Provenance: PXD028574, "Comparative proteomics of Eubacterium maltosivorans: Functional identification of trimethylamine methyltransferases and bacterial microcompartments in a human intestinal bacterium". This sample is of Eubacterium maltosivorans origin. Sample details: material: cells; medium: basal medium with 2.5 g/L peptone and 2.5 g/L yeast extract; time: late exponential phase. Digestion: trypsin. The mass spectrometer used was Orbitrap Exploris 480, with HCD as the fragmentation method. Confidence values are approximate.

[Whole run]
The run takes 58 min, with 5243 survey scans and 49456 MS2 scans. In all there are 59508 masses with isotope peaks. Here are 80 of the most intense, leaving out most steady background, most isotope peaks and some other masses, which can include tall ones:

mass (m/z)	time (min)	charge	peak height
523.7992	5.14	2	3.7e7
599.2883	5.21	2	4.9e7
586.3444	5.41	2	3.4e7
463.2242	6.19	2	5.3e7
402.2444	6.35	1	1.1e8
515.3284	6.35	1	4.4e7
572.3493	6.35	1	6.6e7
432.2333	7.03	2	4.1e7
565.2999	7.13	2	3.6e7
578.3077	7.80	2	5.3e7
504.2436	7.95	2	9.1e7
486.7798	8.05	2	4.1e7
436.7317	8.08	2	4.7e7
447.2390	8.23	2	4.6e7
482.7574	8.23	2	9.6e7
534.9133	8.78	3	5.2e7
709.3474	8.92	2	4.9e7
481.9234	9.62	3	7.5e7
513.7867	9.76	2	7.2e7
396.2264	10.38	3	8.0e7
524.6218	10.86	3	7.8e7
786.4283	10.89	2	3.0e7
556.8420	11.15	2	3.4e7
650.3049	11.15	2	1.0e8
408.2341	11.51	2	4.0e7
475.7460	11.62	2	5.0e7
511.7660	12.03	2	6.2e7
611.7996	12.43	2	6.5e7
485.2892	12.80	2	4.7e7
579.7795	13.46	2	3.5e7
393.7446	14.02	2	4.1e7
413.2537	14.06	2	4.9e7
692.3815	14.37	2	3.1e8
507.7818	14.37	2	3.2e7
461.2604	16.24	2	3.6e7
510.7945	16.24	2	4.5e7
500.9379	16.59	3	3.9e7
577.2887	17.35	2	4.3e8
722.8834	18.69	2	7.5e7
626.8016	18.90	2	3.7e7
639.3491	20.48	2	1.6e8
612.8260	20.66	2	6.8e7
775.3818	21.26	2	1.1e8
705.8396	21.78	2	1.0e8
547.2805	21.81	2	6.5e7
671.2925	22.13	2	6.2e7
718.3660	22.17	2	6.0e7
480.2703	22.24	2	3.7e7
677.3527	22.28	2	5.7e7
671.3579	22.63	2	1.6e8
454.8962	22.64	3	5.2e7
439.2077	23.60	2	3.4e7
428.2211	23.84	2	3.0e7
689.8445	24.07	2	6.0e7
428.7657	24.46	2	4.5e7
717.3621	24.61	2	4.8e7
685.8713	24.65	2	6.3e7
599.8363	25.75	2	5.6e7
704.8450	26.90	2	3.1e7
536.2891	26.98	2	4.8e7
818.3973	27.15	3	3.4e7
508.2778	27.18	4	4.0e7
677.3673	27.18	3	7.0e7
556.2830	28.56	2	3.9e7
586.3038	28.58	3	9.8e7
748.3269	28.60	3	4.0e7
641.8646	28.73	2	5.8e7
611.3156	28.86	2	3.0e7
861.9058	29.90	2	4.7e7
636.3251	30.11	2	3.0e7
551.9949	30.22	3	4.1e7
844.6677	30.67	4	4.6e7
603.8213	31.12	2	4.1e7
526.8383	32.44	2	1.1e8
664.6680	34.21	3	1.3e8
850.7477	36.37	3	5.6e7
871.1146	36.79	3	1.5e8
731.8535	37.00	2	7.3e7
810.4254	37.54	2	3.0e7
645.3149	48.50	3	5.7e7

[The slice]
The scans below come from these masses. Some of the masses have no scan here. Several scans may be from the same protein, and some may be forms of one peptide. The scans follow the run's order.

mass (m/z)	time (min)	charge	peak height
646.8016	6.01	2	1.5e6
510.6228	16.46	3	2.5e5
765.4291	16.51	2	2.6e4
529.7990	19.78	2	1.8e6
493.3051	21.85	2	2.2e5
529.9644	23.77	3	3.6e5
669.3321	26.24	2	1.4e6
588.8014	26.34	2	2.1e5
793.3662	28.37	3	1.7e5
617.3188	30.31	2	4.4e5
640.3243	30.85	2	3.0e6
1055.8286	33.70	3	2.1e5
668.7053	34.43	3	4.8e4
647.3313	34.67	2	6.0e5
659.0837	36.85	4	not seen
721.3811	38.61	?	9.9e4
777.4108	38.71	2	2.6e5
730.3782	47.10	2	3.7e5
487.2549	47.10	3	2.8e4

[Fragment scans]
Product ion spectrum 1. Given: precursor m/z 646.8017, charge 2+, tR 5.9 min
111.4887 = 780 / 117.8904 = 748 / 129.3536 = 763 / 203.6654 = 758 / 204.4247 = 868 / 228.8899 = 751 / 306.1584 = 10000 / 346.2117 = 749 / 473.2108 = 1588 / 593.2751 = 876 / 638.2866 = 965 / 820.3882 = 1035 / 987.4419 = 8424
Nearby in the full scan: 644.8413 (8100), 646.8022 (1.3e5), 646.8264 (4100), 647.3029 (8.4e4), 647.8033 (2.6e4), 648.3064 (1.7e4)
Peak labels: 306.1584 is y2 +MR | 593.2751 is y5 +ATD | 820.3882 is y7 +QV | 473.2108 is b4 | 987.4419 is b9 | 638.2866 is p-NH3++
Best candidate: SRNDQVATDMR
Reliability: 90%
Other possibilities: none in contention
From: Argininosuccinate lyase (argH, A0A4P9C4N4)

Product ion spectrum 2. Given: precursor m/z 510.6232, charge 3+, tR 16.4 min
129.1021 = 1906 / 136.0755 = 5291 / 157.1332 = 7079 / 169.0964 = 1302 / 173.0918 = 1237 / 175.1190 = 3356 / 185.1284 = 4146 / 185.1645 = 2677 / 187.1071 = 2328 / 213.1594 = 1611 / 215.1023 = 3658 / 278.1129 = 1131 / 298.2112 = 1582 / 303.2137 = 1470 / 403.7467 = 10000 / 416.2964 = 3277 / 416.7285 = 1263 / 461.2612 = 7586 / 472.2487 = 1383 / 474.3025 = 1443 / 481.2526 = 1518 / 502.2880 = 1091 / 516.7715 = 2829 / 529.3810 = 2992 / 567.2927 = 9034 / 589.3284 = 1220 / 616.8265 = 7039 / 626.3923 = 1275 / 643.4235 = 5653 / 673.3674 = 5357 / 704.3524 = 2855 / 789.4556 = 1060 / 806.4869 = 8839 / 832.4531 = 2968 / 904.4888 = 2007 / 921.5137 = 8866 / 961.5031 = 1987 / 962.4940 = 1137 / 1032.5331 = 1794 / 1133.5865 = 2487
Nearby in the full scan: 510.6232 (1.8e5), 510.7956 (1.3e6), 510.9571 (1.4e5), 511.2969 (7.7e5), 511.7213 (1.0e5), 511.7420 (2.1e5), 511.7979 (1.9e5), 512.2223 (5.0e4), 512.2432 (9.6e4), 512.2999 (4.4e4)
Peak labels: 175.1190 is y1 +R | 474.3025 is y4 +TVV | 589.3284 is y5 +D | 704.3524 is y6 +D | 832.4531 is y7 +K | 416.7285 is y7++ | 961.5031 is y8 +E | 481.2526 is y8++ | 1032.5331 is y9 +A | 516.7715 is y9++ | 1133.5865 is y10 +T | 567.2927 is y10++ | 616.8265 is y11++ +V | 673.3674 is y12++ +I | 185.1284 is b2 +AL | 298.2112 is b3 +I | 472.2487 is y8-H2O++ | 157.1332 is a2 | 173.0918 is int TA | 185.1645 is int IV-CO | 213.1594 is int IV
Best candidate: ALIVTAEKDDTVVR
Reliability: 99%
Other possibilities: none in contention
From: Large ribosomal subunit protein uL4 (rplD, A0A4P9C855)
Probably co-isolated: VDYNLLKR (2+, m/z 510.79): 215.1023 is b2 | 303.2137 is y2 | 416.2964 is y3 | 529.3810 is y4 | 643.4235 is y5 | 806.4869 is y6 | 921.5137 is y7

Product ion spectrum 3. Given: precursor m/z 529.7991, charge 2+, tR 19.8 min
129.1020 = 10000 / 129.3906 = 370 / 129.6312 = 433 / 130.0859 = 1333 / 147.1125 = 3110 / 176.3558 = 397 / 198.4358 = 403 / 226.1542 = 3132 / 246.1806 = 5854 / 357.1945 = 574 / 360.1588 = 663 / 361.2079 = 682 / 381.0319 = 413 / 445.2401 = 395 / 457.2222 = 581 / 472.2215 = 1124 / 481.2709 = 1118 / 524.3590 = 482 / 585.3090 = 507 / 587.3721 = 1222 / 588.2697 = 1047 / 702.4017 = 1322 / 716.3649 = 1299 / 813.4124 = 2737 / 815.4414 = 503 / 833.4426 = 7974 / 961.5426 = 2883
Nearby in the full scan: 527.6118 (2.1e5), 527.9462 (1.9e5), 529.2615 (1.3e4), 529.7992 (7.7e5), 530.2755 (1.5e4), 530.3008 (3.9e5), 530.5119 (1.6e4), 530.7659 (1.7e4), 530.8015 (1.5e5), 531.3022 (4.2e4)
Peak labels: 147.1125 is y1 +K | 246.1806 is y2 +V | 361.2079 is y3 +D | 587.3721 is y5 +IL | 702.4017 is y6 +D | 833.4426 is y7 +M | 961.5426 is y8 +K | 481.2709 is y8++ | 226.1542 is b2 +PK | 357.1945 is b3 +M | 472.2215 is b4 +D | 585.3090 is b5 +I | 813.4124 is b7 +LD | 129.1020 is y1-H2O | 130.0859 is y1-NH3 | 360.1588 is int MDI
Best candidate: PKMDILDVK
Reliability: 99%
Other possibilities: none in contention
From: Large ribosomal subunit protein uL4 (rplD, A0A4P9C855)

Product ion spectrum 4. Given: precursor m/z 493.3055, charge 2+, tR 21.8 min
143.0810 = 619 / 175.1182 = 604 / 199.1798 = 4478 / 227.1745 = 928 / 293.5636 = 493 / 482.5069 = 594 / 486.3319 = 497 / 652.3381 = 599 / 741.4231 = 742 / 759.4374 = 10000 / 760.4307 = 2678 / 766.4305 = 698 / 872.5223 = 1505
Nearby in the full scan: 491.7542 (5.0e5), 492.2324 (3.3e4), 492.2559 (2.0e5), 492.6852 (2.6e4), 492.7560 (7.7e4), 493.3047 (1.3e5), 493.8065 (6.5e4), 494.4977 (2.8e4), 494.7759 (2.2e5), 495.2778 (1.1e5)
Peak labels: 175.1182 is y1 +R | 486.3319 is y4 +IVV | 759.4374 is y7 +GSE | 872.5223 is y8 +L | 227.1745 is b2 +LL | 741.4231 is y7-H2O | 199.1798 is a2
Best candidate: LLGSEIVVR
Reliability: 99%
Other possibilities: none in contention
From: Acetolactate synthase (ilvB, A0A4P9C821)

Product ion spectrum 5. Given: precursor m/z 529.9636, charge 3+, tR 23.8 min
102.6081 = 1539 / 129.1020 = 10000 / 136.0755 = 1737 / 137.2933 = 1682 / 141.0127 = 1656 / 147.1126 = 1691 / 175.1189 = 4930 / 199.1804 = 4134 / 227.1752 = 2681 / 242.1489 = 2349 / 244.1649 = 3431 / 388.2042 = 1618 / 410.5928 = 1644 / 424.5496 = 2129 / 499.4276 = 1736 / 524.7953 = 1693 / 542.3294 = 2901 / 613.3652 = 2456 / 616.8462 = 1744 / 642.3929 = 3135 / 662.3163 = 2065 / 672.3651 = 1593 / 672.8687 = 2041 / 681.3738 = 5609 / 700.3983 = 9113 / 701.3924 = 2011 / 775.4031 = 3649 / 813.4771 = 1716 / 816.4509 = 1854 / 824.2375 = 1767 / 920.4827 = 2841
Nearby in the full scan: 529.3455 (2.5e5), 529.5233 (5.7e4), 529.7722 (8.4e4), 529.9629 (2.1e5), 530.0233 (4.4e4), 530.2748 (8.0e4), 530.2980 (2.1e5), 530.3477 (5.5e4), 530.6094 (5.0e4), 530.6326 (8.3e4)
Peak labels: 147.1126 is y1 +K | 244.1649 is y2 +P | 542.3294 is y5 +INA | 613.3652 is y6 +A | 700.3983 is y7 +S | 813.4771 is y8 +L | 662.3163 is b6 | 775.4031 is b7 +I | 388.2042 is b7++ | 672.8687 is b13++ | 129.1020 is y1-H2O
Best candidate: TKEM(ox)VGILSAINAPK
Reliability: 99%
Other possibilities: none in contention
From: Large ribosomal subunit protein uL4 (rplD, A0A4P9C855)

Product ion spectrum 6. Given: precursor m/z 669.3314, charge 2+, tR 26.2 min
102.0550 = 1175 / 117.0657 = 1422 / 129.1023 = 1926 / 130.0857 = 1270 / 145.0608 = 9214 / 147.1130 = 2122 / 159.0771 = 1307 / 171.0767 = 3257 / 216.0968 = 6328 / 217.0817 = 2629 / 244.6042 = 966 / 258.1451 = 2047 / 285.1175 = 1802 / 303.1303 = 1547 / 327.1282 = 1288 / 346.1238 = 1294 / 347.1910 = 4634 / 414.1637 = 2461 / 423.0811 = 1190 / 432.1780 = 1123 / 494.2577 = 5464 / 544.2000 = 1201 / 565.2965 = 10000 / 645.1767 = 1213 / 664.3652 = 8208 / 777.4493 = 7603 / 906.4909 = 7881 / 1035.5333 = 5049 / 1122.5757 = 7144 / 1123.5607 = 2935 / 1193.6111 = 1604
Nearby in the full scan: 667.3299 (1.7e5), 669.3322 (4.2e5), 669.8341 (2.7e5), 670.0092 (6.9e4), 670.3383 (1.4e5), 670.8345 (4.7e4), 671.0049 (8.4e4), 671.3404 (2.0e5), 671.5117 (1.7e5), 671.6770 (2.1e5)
Peak labels: 147.1130 is y1 +K | 347.1910 is y3 +AE | 494.2577 is y4 +F | 565.2965 is y5 +A | 664.3652 is y6 +V | 777.4493 is y7 +L | 906.4909 is y8 +E | 1035.5333 is y9 +E | 1122.5757 is y10 +S | 1193.6111 is y11 +A | 145.0608 is b2 +SG | 216.0968 is b3 +A | 303.1303 is b4 +S | 432.1780 is b5 +E | 129.1023 is y1-H2O | 130.0857 is y1-NH3 | 258.1451 is y2-H2O | 285.1175 is b4-H2O | 414.1637 is b5-H2O | 117.0657 is a2 | 159.0771 is int AS | 217.0817 is int SE | 346.1238 is int SEE | 102.0550 is imm E
Best candidate: SGASEELVAFAEK
Reliability: 99%
Other possibilities: none in contention
From: Acetolactate synthase (ilvB, A0A4P9C821)

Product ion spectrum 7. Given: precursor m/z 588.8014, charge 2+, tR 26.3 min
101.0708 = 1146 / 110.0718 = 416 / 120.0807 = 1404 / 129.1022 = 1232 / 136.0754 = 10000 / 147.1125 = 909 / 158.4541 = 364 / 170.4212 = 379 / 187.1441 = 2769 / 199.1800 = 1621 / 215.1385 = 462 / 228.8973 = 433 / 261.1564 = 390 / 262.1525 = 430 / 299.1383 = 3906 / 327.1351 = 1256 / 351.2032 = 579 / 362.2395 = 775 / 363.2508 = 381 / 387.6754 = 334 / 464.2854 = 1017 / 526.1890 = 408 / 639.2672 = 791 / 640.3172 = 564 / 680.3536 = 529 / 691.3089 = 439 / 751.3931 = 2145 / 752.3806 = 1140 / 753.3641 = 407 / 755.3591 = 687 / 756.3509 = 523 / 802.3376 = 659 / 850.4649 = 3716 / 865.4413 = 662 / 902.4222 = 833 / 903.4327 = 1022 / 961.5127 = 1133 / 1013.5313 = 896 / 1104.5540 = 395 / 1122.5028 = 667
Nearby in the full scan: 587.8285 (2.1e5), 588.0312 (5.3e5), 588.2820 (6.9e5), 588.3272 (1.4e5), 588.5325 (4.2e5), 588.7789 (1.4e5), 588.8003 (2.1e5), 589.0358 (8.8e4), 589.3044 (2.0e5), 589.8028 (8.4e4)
Peak labels: 147.1125 is y1 +K | 351.2032 is y3 +GF | 464.2854 is y4 +L | 680.3536 is y6 +SE | 751.3931 is y7 +A | 850.4649 is y8 +V | 1013.5313 is y9 +Y | 327.1351 is b2 +YY | 129.1022 is y1-H2O | 299.1383 is a2 | 120.0807 is imm F | 136.0754 is imm Y
Best candidate: YYVASELGFK
Reliability: 99%
Other possibilities: none in contention
From: Argininosuccinate lyase (argH, A0A4P9C4N4)
Probably co-isolated: IIGDHTDLYAQGYFDYDSKK (4+, m/z 588.03): 362.2395 is y3 | 755.3591 is y6 | 865.4413 is b8 | 902.4222 is y7 | 1122.5028 is y9

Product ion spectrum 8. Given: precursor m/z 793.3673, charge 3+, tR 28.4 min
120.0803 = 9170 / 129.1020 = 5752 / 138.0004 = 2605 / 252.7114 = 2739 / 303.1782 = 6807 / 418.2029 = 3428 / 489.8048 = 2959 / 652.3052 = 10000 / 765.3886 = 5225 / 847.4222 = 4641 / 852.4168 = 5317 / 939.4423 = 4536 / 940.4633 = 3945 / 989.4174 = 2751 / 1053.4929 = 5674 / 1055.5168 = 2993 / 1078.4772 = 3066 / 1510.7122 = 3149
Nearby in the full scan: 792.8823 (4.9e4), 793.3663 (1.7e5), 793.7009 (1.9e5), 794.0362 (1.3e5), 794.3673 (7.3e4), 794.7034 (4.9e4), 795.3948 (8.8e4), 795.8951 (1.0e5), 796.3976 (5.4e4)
Peak labels: 303.1782 is y2 +QR | 418.2029 is y3 +D | 652.3052 is y5 +SF | 765.3886 is y6 +I | 852.4168 is y7 +S | 939.4423 is y8 +S | 1053.4929 is y9 +N | 847.4222 is b8 | 120.0803 is imm F
Best candidate: FNKGTDALTDDFNSSISFDQR
Reliability: 90%
Other possibilities: none in contention
From: Argininosuccinate lyase (argH, A0A4P9C4N4)

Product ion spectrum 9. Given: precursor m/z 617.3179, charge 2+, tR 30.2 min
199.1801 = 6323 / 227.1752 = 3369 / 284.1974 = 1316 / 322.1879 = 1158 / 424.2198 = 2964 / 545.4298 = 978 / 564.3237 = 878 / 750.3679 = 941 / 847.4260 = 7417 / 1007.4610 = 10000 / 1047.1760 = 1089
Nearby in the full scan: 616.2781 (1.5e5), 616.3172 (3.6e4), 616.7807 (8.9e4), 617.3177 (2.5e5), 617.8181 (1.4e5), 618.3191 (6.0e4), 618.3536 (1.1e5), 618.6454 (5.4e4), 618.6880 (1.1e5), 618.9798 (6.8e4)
Peak labels: 322.1879 is y2 +FR | 847.4260 is y7 | 424.2198 is y7++ | 1007.4610 is y9 +GC | 227.1752 is b2 +LL | 284.1974 is b3 +G | 199.1801 is a2
Best candidate: LLGCPGELEFR
Reliability: 99%
Other possibilities: none in contention
From: Thioredoxin reductase (trxB, A0A4P9CCD3)

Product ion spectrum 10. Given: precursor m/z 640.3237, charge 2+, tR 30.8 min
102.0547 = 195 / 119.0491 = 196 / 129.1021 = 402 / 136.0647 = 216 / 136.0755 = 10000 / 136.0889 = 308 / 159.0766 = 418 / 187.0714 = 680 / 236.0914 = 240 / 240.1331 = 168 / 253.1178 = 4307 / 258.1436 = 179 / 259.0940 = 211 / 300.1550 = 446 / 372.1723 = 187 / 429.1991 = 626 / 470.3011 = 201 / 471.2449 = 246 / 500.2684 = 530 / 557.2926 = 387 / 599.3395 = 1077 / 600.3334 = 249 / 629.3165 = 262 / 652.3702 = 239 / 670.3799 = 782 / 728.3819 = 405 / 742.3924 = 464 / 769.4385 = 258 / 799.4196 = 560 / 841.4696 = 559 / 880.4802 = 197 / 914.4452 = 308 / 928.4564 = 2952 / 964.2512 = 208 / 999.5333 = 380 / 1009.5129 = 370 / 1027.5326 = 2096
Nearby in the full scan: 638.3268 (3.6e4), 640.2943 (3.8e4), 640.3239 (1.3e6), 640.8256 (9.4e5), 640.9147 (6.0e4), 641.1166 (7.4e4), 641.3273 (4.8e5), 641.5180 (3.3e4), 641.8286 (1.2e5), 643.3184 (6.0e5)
Peak labels: 253.1178 is y2 +YA | 187.0714 is b2 +DA | 300.1550 is b3 +L | 429.1991 is b4 +E | 557.2926 is b5 +K | 670.3799 is b6 +I | 799.4196 is b7 +E | 928.4564 is b8 +E | 1027.5326 is b9 +V | 652.3702 is b6-H2O | 1009.5129 is b9-H2O | 159.0766 is a2 | 999.5333 is a9 | 240.1331 is int EK-H2O | 258.1436 is int EK | 259.0940 is int EE | 471.2449 is int IEEV | 500.2684 is int EKIE | 102.0547 is imm E | 136.0755 is imm Y
Best candidate: DALEKIEEVYA
Reliability: 99%
Other possibilities: none in contention
From: Large ribosomal subunit protein uL4 (rplD, A0A4P9C855)

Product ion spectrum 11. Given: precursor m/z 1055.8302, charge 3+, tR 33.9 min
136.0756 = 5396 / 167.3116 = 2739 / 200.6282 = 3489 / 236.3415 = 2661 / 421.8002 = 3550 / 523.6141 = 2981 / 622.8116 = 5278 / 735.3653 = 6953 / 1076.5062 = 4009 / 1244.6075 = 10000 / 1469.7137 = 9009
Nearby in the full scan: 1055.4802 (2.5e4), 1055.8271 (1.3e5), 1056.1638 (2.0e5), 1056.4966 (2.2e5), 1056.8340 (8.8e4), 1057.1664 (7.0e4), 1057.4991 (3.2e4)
Peak labels: 1076.5062 is y10 | 1244.6075 is y12 +PA | 622.8116 is y12++ | 1469.7137 is y15 +PGA | 735.3653 is y15++ | 136.0756 is imm Y
Best candidate: GGFGGQIATSWEVENYPGAPADTTGPSLTER
Reliability: 60%
Other possibilities: none in contention
From: Thioredoxin reductase (trxB, A0A4P9CCD3), if the peptide is right

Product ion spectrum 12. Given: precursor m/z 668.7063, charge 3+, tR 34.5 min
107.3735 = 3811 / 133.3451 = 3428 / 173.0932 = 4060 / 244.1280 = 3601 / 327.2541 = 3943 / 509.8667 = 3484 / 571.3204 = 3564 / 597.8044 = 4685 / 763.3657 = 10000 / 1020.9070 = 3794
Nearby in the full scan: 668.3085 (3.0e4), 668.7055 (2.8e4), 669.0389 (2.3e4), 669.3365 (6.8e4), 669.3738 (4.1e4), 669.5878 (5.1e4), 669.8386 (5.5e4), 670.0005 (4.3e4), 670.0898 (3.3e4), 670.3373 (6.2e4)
Peak labels: 173.0932 is b2 +TA | 244.1280 is b3 +A
Best candidate: TAAAAYEQIDNILLIKEK
Reliability: 25%
Other possibilities: none in contention
From: Probable cell division protein WhiA (whiA, A0A4P9C7K3), if the peptide is right

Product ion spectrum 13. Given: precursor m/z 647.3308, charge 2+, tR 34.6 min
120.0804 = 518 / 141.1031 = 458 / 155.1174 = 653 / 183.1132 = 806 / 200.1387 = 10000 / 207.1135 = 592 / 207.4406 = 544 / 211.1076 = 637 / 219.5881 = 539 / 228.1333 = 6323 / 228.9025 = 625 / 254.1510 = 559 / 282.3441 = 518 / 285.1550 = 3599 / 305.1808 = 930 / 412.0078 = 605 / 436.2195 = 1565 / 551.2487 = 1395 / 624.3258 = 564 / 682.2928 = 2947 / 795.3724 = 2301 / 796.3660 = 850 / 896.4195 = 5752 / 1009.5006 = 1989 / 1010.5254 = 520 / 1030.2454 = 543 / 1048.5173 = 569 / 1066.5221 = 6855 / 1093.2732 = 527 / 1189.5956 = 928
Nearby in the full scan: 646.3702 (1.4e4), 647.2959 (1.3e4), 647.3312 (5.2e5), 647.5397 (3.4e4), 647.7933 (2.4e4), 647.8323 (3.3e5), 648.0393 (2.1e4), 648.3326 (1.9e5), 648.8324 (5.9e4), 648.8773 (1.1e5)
Peak labels: 305.1808 is y3 +ASK | 436.2195 is y4 +M | 551.2487 is y5 +D | 682.2928 is y6 +M | 795.3724 is y7 +L | 896.4195 is y8 +T | 1009.5006 is y9 +L | 1066.5221 is y10 +G | 228.1333 is b2 +NL | 285.1550 is b3 +G | 1048.5173 is y10-H2O | 211.1076 is b2-NH3 | 200.1387 is a2
Best candidate: NLGLTLMDMASK
Reliability: 99%
Other possibilities: none in contention
From: Argininosuccinate lyase (argH, A0A4P9C4N4)

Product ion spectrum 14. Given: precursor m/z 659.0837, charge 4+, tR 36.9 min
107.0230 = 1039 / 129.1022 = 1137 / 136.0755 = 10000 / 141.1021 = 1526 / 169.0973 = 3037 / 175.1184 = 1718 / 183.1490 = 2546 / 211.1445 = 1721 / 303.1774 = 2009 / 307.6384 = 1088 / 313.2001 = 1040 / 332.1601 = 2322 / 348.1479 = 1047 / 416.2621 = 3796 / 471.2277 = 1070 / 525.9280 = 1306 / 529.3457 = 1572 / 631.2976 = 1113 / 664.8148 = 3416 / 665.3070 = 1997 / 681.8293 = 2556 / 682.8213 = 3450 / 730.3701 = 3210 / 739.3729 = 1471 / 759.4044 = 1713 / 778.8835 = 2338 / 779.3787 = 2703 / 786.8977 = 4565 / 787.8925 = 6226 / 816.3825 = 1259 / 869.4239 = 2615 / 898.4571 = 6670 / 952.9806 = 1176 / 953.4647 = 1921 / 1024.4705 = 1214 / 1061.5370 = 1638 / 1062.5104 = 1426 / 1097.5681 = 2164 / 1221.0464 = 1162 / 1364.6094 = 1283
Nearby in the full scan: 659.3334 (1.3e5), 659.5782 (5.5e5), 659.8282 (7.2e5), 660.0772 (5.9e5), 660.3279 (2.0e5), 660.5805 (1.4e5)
Peak labels: no assignments
Best candidate: not identified

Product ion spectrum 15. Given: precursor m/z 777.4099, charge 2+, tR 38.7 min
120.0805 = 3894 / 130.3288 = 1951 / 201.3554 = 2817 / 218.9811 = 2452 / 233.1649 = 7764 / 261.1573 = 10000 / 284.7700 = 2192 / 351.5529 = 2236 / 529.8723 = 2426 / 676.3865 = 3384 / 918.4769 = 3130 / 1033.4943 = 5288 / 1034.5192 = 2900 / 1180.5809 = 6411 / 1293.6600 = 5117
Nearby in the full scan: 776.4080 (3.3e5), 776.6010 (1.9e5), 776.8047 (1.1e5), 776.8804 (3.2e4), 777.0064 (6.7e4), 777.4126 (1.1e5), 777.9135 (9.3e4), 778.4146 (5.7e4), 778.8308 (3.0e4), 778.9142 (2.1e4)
Peak labels: 676.3865 is y6 | 918.4769 is y8 +NQ | 1033.4943 is y9 +D | 1180.5809 is y10 +F | 1293.6600 is y11 +L | 261.1573 is b2 +IF | 233.1649 is a2 | 120.0805 is imm F
Best candidate: IFLFDNQTLGMVR
Reliability: 90%
Other possibilities: none in contention
From: Acetolactate synthase (ilvB, A0A4P9C821)

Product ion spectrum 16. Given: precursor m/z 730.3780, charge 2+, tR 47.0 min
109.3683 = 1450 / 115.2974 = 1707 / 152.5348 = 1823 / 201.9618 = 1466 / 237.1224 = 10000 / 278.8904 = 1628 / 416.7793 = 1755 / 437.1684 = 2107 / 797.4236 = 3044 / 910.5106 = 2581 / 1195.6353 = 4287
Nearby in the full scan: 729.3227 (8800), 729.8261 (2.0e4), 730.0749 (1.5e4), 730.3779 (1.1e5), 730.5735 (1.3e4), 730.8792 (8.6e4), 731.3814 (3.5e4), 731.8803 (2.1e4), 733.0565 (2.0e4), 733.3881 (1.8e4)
Peak labels: 797.4236 is y7 | 910.5106 is y8 +L | 1195.6353 is y11 +GDL | 437.1684 is b4 | 237.1224 is a2
Best candidate: TYGDLLGFLTTMK
Reliability: 90%
Other possibilities: none in contention
From: Argininosuccinate lyase (argH, A0A4P9C4N4)

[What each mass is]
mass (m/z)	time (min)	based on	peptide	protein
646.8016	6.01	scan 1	SRNDQVATDMR	argH
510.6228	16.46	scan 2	ALIVTAEKDDTVVR	rplD
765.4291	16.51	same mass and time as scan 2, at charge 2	ALIVTAEKDDTVVR	rplD
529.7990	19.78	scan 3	PKMDILDVK	rplD
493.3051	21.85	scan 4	LLGSEIVVR	ilvB
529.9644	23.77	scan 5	TKEM(ox)VGILSAINAPK	rplD
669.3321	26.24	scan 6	SGASEELVAFAEK	ilvB
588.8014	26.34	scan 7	YYVASELGFK	argH
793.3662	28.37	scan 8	FNKGTDALTDDFNSSISFDQR	argH
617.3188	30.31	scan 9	LLGCPGELEFR	trxB
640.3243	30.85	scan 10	DALEKIEEVYA	rplD
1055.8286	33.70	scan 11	GGFGGQIATSWEVENYPGAPADTTGPSLTER (uncertain)	trxB, if the peptide is right
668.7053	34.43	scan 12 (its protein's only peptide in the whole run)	TAAAAYEQIDNILLIKEK (only a guess)	whiA, if the peptide is right (rests on one peptide)
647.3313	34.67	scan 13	NLGLTLMDMASK	argH
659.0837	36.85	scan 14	unassigned	-
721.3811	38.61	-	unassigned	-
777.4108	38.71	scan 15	IFLFDNQTLGMVR	ilvB
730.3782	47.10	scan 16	TYGDLLGFLTTMK	argH
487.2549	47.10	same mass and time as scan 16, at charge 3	TYGDLLGFLTTMK	argH

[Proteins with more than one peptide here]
- Scans 1, 7, 8, 13 and 16: 5 peptides of Argininosuccinate lyase (argH, A0A4P9C4N4). These scans cover residues 9-29, 108-118, 134-145, 210-219 and 299-311 of its 459 residues.
- Scans 2, 3, 5 and 10: 4 peptides of Large ribosomal subunit protein uL4 (rplD, A0A4P9C855). These scans cover residues 2-10, 136-164 and 196-206 of its 206 residues.
- Scans 4, 6 and 15: 3 peptides of Acetolactate synthase (ilvB, A0A4P9C821). These scans cover residues 7-15, 221-233 and 458-470 of its 555 residues.